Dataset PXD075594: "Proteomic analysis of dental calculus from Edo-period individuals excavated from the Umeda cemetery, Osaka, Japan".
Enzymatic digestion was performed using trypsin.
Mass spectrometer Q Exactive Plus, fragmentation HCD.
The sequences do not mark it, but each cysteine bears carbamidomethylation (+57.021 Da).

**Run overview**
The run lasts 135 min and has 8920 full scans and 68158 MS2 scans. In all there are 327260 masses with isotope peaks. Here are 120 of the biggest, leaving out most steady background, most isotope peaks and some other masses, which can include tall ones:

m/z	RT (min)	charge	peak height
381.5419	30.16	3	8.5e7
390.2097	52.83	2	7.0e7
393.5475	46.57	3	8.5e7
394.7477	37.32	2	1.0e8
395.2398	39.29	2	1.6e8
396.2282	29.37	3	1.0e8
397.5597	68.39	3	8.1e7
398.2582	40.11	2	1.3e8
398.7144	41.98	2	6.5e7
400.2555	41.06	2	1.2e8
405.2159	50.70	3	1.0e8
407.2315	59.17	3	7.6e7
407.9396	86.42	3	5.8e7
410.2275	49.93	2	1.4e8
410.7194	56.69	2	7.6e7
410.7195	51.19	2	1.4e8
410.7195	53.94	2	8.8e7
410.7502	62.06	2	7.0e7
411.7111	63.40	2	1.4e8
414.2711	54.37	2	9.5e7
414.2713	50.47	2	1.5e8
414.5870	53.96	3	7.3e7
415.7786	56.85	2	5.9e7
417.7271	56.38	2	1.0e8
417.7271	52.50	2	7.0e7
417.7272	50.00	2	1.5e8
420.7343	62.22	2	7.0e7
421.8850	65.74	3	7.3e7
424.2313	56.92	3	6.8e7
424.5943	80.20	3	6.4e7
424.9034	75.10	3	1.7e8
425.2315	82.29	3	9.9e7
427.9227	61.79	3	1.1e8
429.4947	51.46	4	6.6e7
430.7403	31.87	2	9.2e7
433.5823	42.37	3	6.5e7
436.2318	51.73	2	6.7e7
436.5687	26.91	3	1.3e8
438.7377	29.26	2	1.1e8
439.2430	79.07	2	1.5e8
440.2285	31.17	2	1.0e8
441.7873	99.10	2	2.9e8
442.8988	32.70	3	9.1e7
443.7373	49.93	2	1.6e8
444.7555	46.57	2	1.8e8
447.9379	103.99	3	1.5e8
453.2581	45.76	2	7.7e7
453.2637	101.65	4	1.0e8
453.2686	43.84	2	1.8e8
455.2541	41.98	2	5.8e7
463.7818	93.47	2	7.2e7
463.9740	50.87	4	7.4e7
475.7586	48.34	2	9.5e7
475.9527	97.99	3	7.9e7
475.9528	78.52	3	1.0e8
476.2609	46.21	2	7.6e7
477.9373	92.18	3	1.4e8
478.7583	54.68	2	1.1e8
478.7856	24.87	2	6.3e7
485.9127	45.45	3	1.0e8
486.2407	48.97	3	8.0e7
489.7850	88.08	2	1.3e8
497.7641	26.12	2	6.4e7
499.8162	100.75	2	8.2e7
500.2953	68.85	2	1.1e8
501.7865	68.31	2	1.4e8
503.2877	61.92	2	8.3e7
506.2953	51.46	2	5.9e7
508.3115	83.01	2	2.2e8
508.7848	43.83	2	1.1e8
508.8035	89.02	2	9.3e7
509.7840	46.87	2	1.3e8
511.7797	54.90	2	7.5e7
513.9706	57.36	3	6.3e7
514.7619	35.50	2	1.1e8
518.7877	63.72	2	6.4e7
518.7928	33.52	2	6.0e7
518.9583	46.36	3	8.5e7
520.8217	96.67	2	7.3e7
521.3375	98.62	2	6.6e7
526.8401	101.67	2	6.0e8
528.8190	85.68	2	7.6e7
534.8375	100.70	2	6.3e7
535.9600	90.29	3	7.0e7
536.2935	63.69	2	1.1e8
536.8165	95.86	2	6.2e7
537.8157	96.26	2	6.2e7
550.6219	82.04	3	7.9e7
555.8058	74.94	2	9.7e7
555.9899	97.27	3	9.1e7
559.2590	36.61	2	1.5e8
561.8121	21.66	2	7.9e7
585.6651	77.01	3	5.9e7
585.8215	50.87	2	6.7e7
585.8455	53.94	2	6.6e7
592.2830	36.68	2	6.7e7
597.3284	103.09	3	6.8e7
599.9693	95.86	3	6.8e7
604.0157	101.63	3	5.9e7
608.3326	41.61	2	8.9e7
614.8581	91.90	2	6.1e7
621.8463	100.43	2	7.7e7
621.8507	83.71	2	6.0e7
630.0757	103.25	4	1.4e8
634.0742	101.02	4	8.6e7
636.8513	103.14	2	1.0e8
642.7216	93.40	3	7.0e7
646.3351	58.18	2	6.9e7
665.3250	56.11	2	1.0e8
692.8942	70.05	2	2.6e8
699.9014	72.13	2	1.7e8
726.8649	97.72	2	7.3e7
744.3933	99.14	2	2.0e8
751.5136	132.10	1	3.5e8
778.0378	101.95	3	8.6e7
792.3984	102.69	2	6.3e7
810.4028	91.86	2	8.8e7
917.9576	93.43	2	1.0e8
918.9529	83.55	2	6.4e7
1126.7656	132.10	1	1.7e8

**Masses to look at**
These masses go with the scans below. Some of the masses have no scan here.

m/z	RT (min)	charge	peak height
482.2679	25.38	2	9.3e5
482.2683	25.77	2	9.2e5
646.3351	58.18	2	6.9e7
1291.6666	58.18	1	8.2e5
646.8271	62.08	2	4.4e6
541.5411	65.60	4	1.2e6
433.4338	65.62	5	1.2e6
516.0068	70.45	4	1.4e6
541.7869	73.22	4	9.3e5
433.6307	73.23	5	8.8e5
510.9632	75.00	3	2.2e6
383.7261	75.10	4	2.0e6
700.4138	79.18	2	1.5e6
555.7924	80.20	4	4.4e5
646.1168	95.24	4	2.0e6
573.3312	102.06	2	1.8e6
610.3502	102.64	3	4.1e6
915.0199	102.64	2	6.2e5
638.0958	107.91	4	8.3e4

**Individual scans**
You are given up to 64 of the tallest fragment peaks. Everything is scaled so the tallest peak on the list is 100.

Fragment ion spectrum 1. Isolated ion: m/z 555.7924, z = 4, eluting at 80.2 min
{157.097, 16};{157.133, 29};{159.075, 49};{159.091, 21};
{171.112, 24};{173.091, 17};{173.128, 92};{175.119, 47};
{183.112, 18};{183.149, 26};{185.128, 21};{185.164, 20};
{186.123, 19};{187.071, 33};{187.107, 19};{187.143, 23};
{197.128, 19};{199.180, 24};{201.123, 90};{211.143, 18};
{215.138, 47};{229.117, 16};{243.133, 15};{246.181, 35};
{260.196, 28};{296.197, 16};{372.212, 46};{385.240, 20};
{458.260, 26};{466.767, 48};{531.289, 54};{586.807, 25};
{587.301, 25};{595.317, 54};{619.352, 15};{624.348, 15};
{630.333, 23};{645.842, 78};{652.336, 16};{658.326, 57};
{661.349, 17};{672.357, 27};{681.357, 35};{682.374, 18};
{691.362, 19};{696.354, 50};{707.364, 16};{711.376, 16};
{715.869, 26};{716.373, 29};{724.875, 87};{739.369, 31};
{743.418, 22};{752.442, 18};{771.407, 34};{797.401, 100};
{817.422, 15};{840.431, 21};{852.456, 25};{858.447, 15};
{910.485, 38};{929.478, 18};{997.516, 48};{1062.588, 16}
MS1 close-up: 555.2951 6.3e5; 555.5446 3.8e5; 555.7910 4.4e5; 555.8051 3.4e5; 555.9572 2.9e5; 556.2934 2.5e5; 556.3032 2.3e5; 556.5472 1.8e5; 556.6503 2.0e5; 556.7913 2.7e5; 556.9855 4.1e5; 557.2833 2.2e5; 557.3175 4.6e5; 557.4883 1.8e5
Possible identities:
1) FGPREAISATQEYPIRVER picked at isotope +1 99%
Fragment ions:
724.88,y12²⁺
645.84,y10²⁺
658.33,b6
595.32,y9²⁺
531.29,y8²⁺
466.77,y7²⁺
175.12,y1
681.36,y11²⁺
771.41,b7
716.37,y12-NH3²⁺
672.36,y17³⁺
715.87,y12-H2O²⁺
586.81,y9-NH3²⁺
630.33,a6
743.42,a7
840.43,b8-H2O
385.24,y6²⁺
691.36,y18³⁺
752.44,y6-NH3
929.48,b9
858.45,b8

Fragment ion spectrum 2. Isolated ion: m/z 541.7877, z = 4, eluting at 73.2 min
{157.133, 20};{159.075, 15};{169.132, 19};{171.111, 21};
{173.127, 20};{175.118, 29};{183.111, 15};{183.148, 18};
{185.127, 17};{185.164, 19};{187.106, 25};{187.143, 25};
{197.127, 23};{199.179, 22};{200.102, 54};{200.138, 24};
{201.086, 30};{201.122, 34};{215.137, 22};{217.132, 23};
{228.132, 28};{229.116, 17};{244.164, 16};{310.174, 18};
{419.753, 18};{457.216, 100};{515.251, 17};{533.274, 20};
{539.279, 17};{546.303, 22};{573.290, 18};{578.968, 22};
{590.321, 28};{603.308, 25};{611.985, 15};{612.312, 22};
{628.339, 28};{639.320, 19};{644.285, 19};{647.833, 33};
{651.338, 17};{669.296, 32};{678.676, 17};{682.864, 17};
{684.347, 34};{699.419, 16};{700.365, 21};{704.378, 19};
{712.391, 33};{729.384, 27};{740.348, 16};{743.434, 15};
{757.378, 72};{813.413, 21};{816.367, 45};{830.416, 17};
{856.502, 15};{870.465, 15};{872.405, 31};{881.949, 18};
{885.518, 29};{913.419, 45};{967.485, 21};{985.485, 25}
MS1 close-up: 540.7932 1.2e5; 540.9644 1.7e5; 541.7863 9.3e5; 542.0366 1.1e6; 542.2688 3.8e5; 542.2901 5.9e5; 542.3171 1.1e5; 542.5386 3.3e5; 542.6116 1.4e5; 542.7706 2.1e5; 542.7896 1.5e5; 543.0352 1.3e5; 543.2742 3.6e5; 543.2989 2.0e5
Possible identities:
1) LTREQQ[+0.9840]LDVLHRTFHAQA 85%
2) anything else 15%
Fragment ions:
457.22,internal TFHA
757.38,b6
200.10,y2-H2O
684.35,y17³⁺
647.83,y11²⁺
201.09,y2-NH3
628.34,b5
590.32,y10²⁺
729.38,a6
187.14,a2
985.49,b8
197.13,b2-H2O
215.14,b2
967.49,y8
639.32,y11-NH3²⁺
704.38,y12²⁺
830.42,y7
515.25,internal TREQ
740.35,b6-NH3
870.47,b7

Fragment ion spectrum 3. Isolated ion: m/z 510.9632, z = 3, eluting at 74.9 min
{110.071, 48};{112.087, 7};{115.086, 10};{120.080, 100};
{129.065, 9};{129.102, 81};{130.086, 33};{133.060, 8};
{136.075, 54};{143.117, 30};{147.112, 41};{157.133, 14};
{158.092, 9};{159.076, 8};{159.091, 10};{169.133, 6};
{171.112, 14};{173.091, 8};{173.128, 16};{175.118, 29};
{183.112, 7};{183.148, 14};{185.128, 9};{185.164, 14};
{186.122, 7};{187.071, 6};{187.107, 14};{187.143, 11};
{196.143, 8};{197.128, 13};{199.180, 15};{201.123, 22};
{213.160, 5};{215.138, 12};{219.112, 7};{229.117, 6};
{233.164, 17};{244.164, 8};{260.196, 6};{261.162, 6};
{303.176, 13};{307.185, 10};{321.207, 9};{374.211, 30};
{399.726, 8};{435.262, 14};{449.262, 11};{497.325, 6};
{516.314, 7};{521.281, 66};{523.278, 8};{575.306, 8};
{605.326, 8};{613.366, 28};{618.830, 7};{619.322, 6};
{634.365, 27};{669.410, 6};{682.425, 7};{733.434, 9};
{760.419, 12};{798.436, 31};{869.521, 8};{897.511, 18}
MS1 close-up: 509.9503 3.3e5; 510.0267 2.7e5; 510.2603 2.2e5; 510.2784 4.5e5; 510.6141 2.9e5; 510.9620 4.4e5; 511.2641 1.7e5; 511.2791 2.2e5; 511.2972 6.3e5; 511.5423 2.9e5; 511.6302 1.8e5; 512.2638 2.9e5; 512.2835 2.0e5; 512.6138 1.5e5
Possible identities:
1) AKREALEVIFAAGR 99%
Fragment ions:
120.08,F immonium
521.28,y5
798.44,b7
374.21,y4
175.12,y1
634.37,y6
897.51,b8
303.18,y3
449.26,b8²⁺
733.43,y7
158.09,y1-NH3
399.73,b7²⁺
869.52,a8
112.09,R-NH3 immonium
183.11,b2-NH3
669.41,b6

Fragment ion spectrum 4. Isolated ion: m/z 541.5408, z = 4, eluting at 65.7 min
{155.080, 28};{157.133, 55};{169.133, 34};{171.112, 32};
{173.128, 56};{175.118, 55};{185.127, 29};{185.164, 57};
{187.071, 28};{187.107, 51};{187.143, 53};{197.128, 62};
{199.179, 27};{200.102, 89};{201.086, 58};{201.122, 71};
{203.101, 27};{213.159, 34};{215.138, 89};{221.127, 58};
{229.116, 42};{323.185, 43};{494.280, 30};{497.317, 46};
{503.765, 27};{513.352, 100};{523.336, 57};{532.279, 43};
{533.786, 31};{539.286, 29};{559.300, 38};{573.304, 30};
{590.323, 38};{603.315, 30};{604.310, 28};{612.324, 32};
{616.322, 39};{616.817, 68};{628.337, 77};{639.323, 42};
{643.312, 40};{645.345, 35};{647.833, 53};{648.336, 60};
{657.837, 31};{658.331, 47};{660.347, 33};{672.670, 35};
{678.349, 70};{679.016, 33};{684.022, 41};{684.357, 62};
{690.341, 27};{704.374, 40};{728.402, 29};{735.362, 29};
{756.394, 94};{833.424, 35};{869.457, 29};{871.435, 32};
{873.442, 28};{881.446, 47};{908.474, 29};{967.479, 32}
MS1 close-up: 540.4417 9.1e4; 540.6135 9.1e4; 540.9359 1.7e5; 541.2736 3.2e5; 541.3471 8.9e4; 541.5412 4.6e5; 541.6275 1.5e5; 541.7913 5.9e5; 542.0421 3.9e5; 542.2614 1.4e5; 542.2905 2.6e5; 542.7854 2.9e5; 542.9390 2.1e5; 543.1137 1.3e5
Compared with scan 2, this peptide measures about 0.99 Da lighter. Shared peaks include scan 2's b2, b5, y8, y10²⁺, y11²⁺ and y12²⁺. Moved by the same mass, divided by the ion's charge: scan 2's b6 to 756.39, y17³⁺ to 684.02.
Possible identities:
1) LTREQQLDVLHRTFHAQA 90%
Fragment ions:
756.39,b6
200.10,y2-H2O
215.14,b2
628.34,b5
197.13,b2-H2O
684.36,y17³⁺ M+1
648.34,y11²⁺ M+1
201.09,y2-NH3
647.83,y11²⁺
187.14,a2
639.32,y11-NH3²⁺
684.02,y17³⁺
704.37,y12²⁺
590.32,y10²⁺
967.48,y8
728.40,a6

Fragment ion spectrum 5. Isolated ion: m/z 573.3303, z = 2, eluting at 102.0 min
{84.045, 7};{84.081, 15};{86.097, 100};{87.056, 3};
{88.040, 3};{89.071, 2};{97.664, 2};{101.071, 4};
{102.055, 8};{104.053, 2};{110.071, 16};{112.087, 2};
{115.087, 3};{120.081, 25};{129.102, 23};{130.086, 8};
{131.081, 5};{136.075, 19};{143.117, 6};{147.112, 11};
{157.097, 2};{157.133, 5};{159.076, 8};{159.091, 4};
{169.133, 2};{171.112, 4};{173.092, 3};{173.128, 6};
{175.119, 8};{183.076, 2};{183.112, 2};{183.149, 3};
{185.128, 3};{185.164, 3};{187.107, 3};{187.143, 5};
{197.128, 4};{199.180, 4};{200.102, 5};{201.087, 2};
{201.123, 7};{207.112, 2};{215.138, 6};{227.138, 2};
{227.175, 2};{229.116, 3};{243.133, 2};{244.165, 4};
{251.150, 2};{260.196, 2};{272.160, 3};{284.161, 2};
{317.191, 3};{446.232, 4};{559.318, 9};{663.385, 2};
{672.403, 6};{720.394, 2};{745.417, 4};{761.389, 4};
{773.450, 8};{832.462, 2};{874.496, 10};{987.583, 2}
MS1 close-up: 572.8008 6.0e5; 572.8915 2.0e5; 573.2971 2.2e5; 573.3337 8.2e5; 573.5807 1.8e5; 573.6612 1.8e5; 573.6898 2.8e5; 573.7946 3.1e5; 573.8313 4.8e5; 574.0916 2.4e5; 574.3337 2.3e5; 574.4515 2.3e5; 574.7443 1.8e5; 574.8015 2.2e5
Possible identities:
1) SALTTLLEAAR 99%
Fragment ions:
86.10,L/I immonium
874.50,y8
559.32,y5
773.45,y7
175.12,y1
102.06,E immonium
159.08,b2
84.05,E-H2O immonium
672.40,y6
131.08,a2
446.23,y4
244.17,a3
272.16,b3
317.19,y3
112.09,R-NH3 immonium
987.58,y9

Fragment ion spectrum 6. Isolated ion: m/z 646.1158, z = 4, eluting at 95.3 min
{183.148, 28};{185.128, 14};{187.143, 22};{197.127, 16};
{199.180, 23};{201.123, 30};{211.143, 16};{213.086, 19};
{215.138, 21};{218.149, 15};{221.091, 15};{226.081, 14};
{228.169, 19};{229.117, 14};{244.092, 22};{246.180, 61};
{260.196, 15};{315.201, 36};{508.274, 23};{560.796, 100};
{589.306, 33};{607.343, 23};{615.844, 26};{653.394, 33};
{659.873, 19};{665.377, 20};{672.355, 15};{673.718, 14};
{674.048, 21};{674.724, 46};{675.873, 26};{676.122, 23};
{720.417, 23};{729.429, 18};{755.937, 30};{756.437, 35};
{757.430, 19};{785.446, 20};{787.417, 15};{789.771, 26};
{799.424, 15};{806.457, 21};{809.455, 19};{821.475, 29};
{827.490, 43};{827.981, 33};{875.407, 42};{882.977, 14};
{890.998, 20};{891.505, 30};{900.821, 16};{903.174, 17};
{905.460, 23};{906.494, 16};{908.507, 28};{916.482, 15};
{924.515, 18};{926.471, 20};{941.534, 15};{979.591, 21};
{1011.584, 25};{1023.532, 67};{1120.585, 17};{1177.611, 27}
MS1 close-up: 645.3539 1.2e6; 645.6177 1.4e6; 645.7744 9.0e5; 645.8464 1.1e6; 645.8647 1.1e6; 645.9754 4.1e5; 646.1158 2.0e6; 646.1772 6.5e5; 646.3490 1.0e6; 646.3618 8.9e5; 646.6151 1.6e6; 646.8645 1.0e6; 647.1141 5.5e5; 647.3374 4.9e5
Possible identities:
1) YGLNIHEVPVKVPLRETFTAPAK picked at isotope +2 90%
Fragment ions:
1023.53,b9
827.49,y15²⁺
315.20,y3
201.12,y2-NH3
615.84,y11²⁺
720.42,y13-H2O²⁺
674.05,y18³⁺ M+1
926.47,b8
665.38,y12²⁺
729.43,y13²⁺
941.53,y17²⁺
218.15,y2
221.09,b2
673.72,y18³⁺

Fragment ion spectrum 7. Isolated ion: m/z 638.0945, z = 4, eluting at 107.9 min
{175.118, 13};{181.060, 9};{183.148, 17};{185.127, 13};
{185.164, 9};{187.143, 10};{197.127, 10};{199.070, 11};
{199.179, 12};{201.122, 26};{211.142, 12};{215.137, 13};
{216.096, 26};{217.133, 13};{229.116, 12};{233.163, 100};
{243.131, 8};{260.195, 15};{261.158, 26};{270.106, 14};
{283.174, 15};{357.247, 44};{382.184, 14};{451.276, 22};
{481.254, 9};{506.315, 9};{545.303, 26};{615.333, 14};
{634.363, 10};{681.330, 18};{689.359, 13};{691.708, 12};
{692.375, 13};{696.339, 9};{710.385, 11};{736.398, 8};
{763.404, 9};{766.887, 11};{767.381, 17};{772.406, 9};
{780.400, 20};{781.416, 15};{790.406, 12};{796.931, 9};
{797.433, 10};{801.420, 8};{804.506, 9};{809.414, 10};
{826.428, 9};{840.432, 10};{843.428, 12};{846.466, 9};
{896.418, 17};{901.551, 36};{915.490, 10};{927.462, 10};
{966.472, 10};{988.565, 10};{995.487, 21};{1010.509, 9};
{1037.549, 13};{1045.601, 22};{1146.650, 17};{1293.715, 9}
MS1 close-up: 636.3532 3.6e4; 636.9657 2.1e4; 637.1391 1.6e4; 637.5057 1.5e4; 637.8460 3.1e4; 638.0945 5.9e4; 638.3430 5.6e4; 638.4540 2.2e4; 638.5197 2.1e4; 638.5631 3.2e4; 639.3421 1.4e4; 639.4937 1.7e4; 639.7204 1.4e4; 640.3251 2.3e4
Possible identities:
1) FLSQPFHVAEVFTGSPGKYVPLK picked at isotope +1 95%
Fragment ions:
233.16,a2
357.25,y3
901.55,y8
545.30,internal PGKYV
261.16,b2
1045.60,y10
451.28,y8²⁺
681.33,internal PFHVAE
1146.65,y11
260.20,y2
283.17,internal PGK
382.18,internal PFH
691.71,y19³⁺
797.43,y15²⁺ M+1
988.57,y9
846.47,y16²⁺
1010.51,b9-NH3
763.40,y21³⁺
804.51,y7
481.25,internal PFHV
796.93,y15²⁺
1293.72,y12
801.42,b22³⁺

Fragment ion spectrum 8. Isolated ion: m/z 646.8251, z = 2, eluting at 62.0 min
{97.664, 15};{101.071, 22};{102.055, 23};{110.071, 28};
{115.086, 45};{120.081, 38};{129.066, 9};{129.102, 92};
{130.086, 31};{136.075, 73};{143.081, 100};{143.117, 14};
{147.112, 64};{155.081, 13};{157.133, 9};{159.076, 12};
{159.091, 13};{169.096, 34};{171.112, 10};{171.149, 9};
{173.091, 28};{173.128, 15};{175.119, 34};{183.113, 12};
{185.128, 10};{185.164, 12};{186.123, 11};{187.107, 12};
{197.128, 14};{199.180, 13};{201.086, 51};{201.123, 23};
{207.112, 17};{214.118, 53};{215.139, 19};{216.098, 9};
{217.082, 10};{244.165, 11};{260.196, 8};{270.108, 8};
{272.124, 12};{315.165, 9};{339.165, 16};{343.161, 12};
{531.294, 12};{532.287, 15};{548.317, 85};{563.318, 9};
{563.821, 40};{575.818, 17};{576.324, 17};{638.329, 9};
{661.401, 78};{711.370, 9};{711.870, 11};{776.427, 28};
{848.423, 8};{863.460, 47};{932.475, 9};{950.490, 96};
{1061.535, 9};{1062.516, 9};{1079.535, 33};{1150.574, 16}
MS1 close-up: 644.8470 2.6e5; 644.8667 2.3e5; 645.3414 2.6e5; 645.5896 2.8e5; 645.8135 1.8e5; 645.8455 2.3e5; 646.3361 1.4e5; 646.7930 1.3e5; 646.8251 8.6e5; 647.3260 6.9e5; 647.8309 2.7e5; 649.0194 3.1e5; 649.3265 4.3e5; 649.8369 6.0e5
Possible identities:
1) AAAESSN[+0.9840]LPLYR 99%
Fragment ions:
143.08,b2
950.49,y8
548.32,y4
661.40,y5
136.08,Y immonium
214.12,b3
201.09,internal AE
863.46,y7
115.09,a2
175.12,y1
1079.54,y9
173.09,internal AE-CO
776.43,y6
102.06,E immonium
1150.57,y10
531.29,y4-NH3
343.16,b4
272.12,internal AAE
186.12,a3
217.08,internal ES
1062.52,y9-NH3
315.17,a4
932.48,y8-H2O

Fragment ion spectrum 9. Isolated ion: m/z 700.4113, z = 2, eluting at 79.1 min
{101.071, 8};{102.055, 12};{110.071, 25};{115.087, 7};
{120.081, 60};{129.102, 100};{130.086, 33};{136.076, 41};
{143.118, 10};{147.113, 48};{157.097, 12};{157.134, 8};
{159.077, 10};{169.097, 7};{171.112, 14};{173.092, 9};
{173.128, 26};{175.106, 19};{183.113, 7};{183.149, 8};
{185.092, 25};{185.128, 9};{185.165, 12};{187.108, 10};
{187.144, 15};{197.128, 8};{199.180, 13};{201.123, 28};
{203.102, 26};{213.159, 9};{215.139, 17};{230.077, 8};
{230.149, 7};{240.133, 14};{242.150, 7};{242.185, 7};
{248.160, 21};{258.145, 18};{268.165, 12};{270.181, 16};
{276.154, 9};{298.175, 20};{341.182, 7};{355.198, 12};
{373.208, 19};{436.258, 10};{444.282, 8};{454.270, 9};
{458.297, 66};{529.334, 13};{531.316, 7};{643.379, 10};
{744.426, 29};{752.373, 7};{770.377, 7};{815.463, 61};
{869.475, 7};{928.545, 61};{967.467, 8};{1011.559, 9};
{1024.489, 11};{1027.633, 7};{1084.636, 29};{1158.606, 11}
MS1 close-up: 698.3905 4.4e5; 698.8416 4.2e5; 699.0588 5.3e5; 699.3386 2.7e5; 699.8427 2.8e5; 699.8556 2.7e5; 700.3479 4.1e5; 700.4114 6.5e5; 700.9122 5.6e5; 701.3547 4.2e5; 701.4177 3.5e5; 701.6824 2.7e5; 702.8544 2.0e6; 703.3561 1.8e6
Possible identities:
1) TTIGVIATNAPITK 99%
Fragment ions:
129.10,y1-H2O
458.30,y4
928.55,y9
815.46,y8
147.11,y1
130.09,y1-NH3
744.43,y7
1084.64,y11
203.10,b2
185.09,b2-H2O
248.16,y2
298.18,b3-H2O
175.11,a2
373.21,b4
215.14,internal TI
270.18,internal IGV
187.14,internal TI-CO
171.11,internal IG
529.33,y5
355.20,b4-H2O
157.10,internal GV
185.17,internal VI-CO
143.12,internal IG-CO
643.38,y6
185.13,internal IA
454.27,b5-H2O
213.16,internal VI
173.09,internal AT
197.13,internal TI-H2O
157.13,internal IA-CO
169.10,internal AP
230.15,y2-H2O

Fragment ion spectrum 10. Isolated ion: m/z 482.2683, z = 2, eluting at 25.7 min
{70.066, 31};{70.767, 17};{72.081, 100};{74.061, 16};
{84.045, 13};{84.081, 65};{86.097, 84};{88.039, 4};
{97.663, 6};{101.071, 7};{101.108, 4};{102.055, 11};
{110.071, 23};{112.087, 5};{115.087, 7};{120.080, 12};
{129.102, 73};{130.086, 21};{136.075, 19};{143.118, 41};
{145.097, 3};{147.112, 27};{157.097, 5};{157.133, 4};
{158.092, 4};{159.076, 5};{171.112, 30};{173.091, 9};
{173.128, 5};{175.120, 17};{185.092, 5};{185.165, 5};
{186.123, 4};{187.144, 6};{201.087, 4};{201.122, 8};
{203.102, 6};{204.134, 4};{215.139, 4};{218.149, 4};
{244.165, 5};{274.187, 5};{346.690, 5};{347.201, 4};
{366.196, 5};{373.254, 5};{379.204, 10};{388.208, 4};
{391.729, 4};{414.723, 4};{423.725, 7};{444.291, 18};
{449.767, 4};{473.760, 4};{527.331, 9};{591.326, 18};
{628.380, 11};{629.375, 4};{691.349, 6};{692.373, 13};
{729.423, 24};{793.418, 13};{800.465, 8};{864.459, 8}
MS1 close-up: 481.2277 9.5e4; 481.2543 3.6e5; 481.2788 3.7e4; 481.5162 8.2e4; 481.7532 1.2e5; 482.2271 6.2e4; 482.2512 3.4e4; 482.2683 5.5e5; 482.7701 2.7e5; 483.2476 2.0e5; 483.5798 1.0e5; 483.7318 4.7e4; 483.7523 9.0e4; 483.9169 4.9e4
Possible identities:
1) VATTM[+15.9949]AVVR 99%
Fragment ions:
72.08,V immonium
143.12,a2
171.11,b2
729.42,y7-CH4SO
444.29,y4
591.33,y5
175.12,y1
74.06,T immonium
793.42,y7
692.37,y6
628.38,y6-CH4SO
527.33,y5-CH4SO
864.46,y8
423.73,y8-H2O²⁺
274.19,y2
244.17,a3
373.25,y3
112.09,R-NH3 immonium
346.69,y6²⁺
158.09,y1-NH3
388.21,y7-H2O²⁺

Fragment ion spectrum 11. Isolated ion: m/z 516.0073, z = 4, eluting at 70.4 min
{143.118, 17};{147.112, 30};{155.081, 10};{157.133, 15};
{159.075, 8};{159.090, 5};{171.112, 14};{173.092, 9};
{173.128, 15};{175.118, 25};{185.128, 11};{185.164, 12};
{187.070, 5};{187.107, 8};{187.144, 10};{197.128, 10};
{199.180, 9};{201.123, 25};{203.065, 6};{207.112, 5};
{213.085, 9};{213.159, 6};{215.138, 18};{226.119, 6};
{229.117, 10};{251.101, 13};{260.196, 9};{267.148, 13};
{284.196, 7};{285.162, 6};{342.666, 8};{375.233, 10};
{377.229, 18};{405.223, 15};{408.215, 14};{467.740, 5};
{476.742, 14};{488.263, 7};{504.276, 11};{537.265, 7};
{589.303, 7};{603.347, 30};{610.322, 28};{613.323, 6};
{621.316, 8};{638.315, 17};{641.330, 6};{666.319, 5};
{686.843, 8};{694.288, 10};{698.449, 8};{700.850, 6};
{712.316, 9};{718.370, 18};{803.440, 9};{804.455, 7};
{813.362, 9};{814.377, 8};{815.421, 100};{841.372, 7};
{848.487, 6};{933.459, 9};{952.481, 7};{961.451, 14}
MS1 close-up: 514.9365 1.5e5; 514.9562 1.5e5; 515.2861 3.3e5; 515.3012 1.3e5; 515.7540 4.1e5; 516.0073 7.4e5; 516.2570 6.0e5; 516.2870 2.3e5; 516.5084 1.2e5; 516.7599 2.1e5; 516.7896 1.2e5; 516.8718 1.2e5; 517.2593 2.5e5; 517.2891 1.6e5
Possible identities:
1) FFRTCEPGLHPDVEVTR picked at isotope +1 99%
Fragment ions:
815.42,y7
603.35,y5
610.32,y11²⁺
201.12,internal VT
175.12,y1
718.37,y6
638.32,y16³⁺
143.12,internal GL-CO
173.13,internal VT-CO
405.22,internal FRT
408.22,y7²⁺
476.74,y8²⁺
171.11,internal GL
267.15,a2
504.28,y4
229.12,internal VE
375.23,y3
155.08,internal PG
213.09,internal PD
712.32,b5
952.48,y8
537.27,y14³⁺
841.37,b6
467.74,y8-H2O²⁺

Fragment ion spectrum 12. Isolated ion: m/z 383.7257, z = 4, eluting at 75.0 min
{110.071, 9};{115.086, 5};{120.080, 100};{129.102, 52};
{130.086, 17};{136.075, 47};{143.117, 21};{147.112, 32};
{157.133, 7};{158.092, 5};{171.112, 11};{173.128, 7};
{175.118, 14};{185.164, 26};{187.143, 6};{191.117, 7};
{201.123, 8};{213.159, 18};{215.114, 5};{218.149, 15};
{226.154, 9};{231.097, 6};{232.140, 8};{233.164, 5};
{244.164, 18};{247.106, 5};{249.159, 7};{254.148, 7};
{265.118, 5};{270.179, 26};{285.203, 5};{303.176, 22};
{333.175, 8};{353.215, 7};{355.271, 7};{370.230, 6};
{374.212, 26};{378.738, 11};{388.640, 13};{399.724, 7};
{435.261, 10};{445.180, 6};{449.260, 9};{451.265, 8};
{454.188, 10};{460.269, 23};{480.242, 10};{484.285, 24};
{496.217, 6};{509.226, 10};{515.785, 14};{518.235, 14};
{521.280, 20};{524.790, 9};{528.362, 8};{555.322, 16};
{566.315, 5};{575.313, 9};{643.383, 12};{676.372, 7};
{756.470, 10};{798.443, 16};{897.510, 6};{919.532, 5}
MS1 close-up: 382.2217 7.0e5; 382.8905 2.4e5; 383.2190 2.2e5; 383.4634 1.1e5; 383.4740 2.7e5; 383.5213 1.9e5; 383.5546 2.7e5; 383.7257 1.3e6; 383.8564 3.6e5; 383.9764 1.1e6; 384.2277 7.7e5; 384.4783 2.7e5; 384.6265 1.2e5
Possible identities:
1) AKREALEVIFAAGR picked at isotope +1 99%
Fragment ions:
120.08,F immonium
374.21,y4
303.18,y3
521.28,y5
798.44,b7
175.12,y1
449.26,b8²⁺
232.14,y2
399.72,b7²⁺
897.51,b8
158.09,y1-NH3
215.11,y2-NH3

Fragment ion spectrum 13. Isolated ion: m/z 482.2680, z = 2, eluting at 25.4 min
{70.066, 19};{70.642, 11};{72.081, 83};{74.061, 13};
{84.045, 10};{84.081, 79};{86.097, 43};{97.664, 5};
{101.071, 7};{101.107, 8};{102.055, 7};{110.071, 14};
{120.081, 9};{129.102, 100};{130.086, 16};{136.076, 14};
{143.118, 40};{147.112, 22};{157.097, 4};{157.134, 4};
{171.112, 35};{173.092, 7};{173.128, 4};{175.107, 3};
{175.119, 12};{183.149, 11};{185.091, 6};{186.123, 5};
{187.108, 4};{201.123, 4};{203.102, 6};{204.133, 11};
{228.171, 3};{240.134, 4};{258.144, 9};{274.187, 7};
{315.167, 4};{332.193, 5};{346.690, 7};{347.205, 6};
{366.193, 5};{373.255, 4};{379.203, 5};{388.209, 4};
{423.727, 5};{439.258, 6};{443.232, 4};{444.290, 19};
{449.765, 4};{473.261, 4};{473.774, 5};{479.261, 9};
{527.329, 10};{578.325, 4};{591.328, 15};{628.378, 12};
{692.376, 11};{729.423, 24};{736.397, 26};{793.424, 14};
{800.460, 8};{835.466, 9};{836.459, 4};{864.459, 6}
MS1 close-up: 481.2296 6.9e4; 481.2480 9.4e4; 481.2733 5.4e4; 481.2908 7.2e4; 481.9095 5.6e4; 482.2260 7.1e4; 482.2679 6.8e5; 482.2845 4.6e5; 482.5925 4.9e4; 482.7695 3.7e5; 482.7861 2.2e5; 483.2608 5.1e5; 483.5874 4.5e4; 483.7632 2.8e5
The same precursor as scan 10 and at about the same time. Shared peaks include that scan's y2, y3, y4, y5, y6, y6²⁺, y7 and y8.
Possible identities:
1) VATTM[+15.9949]AVVR 99%
Fragment ions:
72.08,V immonium
143.12,a2
171.11,b2
729.42,y7-CH4SO
444.29,y4
591.33,y5
793.42,y7
74.06,T immonium
175.12,y1
628.38,y6-CH4SO
692.38,y6
527.33,y5-CH4SO
800.46,y8-CH4SO
346.69,y6²⁺
274.19,y2
864.46,y8
423.73,y8-H2O²⁺
388.21,y7-H2O²⁺
373.26,y3
473.26,precursor-H2O²⁺
Another precursor seems to contribute: KVSAVFQGK (2+, m/z 482.28): y1 147.11, y2 204.13, b2 228.17, y3 332.19, y4 479.26, y5 578.33, y7 736.40, y8 835.47

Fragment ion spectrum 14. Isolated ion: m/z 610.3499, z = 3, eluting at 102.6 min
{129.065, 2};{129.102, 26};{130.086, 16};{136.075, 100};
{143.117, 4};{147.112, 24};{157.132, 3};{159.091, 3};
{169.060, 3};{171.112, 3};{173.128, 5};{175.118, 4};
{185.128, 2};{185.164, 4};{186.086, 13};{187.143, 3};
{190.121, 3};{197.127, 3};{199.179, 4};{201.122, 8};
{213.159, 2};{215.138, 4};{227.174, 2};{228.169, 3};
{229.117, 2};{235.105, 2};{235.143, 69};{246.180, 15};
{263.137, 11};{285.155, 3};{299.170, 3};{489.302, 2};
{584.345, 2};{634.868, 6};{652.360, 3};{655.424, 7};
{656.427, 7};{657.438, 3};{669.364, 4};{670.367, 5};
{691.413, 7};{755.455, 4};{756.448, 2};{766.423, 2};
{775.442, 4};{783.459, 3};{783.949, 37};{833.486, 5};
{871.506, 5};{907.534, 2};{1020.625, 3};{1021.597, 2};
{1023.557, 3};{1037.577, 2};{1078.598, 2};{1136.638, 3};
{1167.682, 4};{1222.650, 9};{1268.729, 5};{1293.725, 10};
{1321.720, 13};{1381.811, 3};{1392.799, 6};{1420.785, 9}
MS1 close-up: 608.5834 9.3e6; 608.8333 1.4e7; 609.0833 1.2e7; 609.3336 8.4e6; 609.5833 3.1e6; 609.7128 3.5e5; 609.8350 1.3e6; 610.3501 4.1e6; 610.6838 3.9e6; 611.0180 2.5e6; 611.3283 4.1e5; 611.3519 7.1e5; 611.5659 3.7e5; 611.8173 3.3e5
Possible identities:
1) YVGQLTFIRVYSGVVK 99%
Fragment ions:
136.08,Y immonium
235.14,a2
783.95,y14²⁺
129.10,y1-H2O
147.11,y1
130.09,y1-NH3
246.18,y2
186.09,internal GQ
263.14,b2
691.41,y12²⁺
634.87,y11²⁺
1268.73,y11
173.13,y3²⁺
833.49,y15²⁺
775.44,y14-NH3²⁺
215.14,internal LT
1167.68,y10
1381.81,y12
187.14,internal LT-CO
652.36,y6
228.17,y2-H2O
299.17,internal GQL
197.13,internal LT-H2O
285.16,internal VGQ
907.53,y8
489.30,y5
1078.60,b9
584.35,y10²⁺

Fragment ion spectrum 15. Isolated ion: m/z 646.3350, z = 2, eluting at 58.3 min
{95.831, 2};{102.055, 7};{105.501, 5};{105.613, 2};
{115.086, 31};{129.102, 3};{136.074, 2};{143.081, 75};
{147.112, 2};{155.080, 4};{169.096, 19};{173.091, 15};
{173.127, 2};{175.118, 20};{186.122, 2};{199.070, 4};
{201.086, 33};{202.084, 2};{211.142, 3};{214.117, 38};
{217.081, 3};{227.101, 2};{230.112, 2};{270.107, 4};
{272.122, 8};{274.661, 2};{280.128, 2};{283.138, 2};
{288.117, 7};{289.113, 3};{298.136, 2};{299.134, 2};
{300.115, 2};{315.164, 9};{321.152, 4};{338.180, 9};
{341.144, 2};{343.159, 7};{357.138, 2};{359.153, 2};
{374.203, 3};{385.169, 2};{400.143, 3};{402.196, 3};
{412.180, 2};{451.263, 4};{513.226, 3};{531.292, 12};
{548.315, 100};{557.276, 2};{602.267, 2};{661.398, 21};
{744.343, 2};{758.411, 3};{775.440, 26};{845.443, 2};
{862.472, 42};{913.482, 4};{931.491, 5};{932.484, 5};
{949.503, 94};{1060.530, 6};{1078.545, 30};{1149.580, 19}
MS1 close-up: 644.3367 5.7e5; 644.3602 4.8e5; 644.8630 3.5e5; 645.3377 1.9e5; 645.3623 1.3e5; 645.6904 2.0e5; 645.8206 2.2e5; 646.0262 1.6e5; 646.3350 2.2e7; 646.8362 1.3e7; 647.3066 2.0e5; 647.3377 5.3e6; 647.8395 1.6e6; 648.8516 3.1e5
Against scan 8, the neutral mass is about 0.98 Da lighter. The peaks in common include scan 8's b2, b3, b4, y1, y4 and y5. Moved by the same mass: scan 8's y6 to 775.44, y7 to 862.47, y8 to 949.50, y9 to 1078.55, y10 to 1149.58.
Possible identities:
1) AAAESSNLPLYR 99%
Fragment ions:
548.32,y4
949.50,y8
143.08,b2
862.47,y7
214.12,b3
201.09,internal AE
115.09,a2
1078.55,y9
775.44,y6
661.40,y5
175.12,y1
1149.58,y10
173.09,internal AE-CO
531.29,y4-NH3
315.16,a4
338.18,y2
272.12,internal AAE
288.12,internal AES
343.16,b4
102.06,E immonium
1060.53,y9-H2O
932.48,y8-NH3
931.49,y8-H2O
451.26,y3
199.07,internal ES-H2O
321.15,y2-NH3
270.11,internal AES-H2O
402.20,internal SSNL
289.11,internal SSN
217.08,internal ES
211.14,internal LP
758.41,y6-NH3
374.20,internal PLY
845.44,y7-NH3
136.07,Y immonium
744.34,b8
186.12,a3
412.18,b5-H2O
359.15,internal AAES

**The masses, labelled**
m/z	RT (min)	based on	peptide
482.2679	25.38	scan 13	VATTM[+15.9949]AVVR
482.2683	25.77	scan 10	VATTM[+15.9949]AVVR
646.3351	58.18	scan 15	AAAESSNLPLYR
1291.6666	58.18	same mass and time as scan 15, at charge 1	AAAESSNLPLYR
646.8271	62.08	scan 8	AAAESSN[+0.9840]LPLYR
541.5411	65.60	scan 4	LTREQQLDVLHRTFHAQA
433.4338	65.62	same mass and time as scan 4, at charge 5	LTREQQLDVLHRTFHAQA
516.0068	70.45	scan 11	FFRTCEPGLHPDVEVTR picked at isotope +1
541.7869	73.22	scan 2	LTREQQ[+0.9840]LDVLHRTFHAQA
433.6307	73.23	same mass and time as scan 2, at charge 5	LTREQQ[+0.9840]LDVLHRTFHAQA
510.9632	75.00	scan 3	AKREALEVIFAAGR
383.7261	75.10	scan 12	AKREALEVIFAAGR picked at isotope +1
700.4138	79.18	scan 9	TTIGVIATNAPITK
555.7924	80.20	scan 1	FGPREAISATQEYPIRVER picked at isotope +1
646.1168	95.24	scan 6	YGLNIHEVPVKVPLRETFTAPAK picked at isotope +2
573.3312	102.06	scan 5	SALTTLLEAAR
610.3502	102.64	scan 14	YVGQLTFIRVYSGVVK
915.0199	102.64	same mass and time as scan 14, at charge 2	YVGQLTFIRVYSGVVK
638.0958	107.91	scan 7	FLSQPFHVAEVFTGSPGKYVPLK picked at isotope +1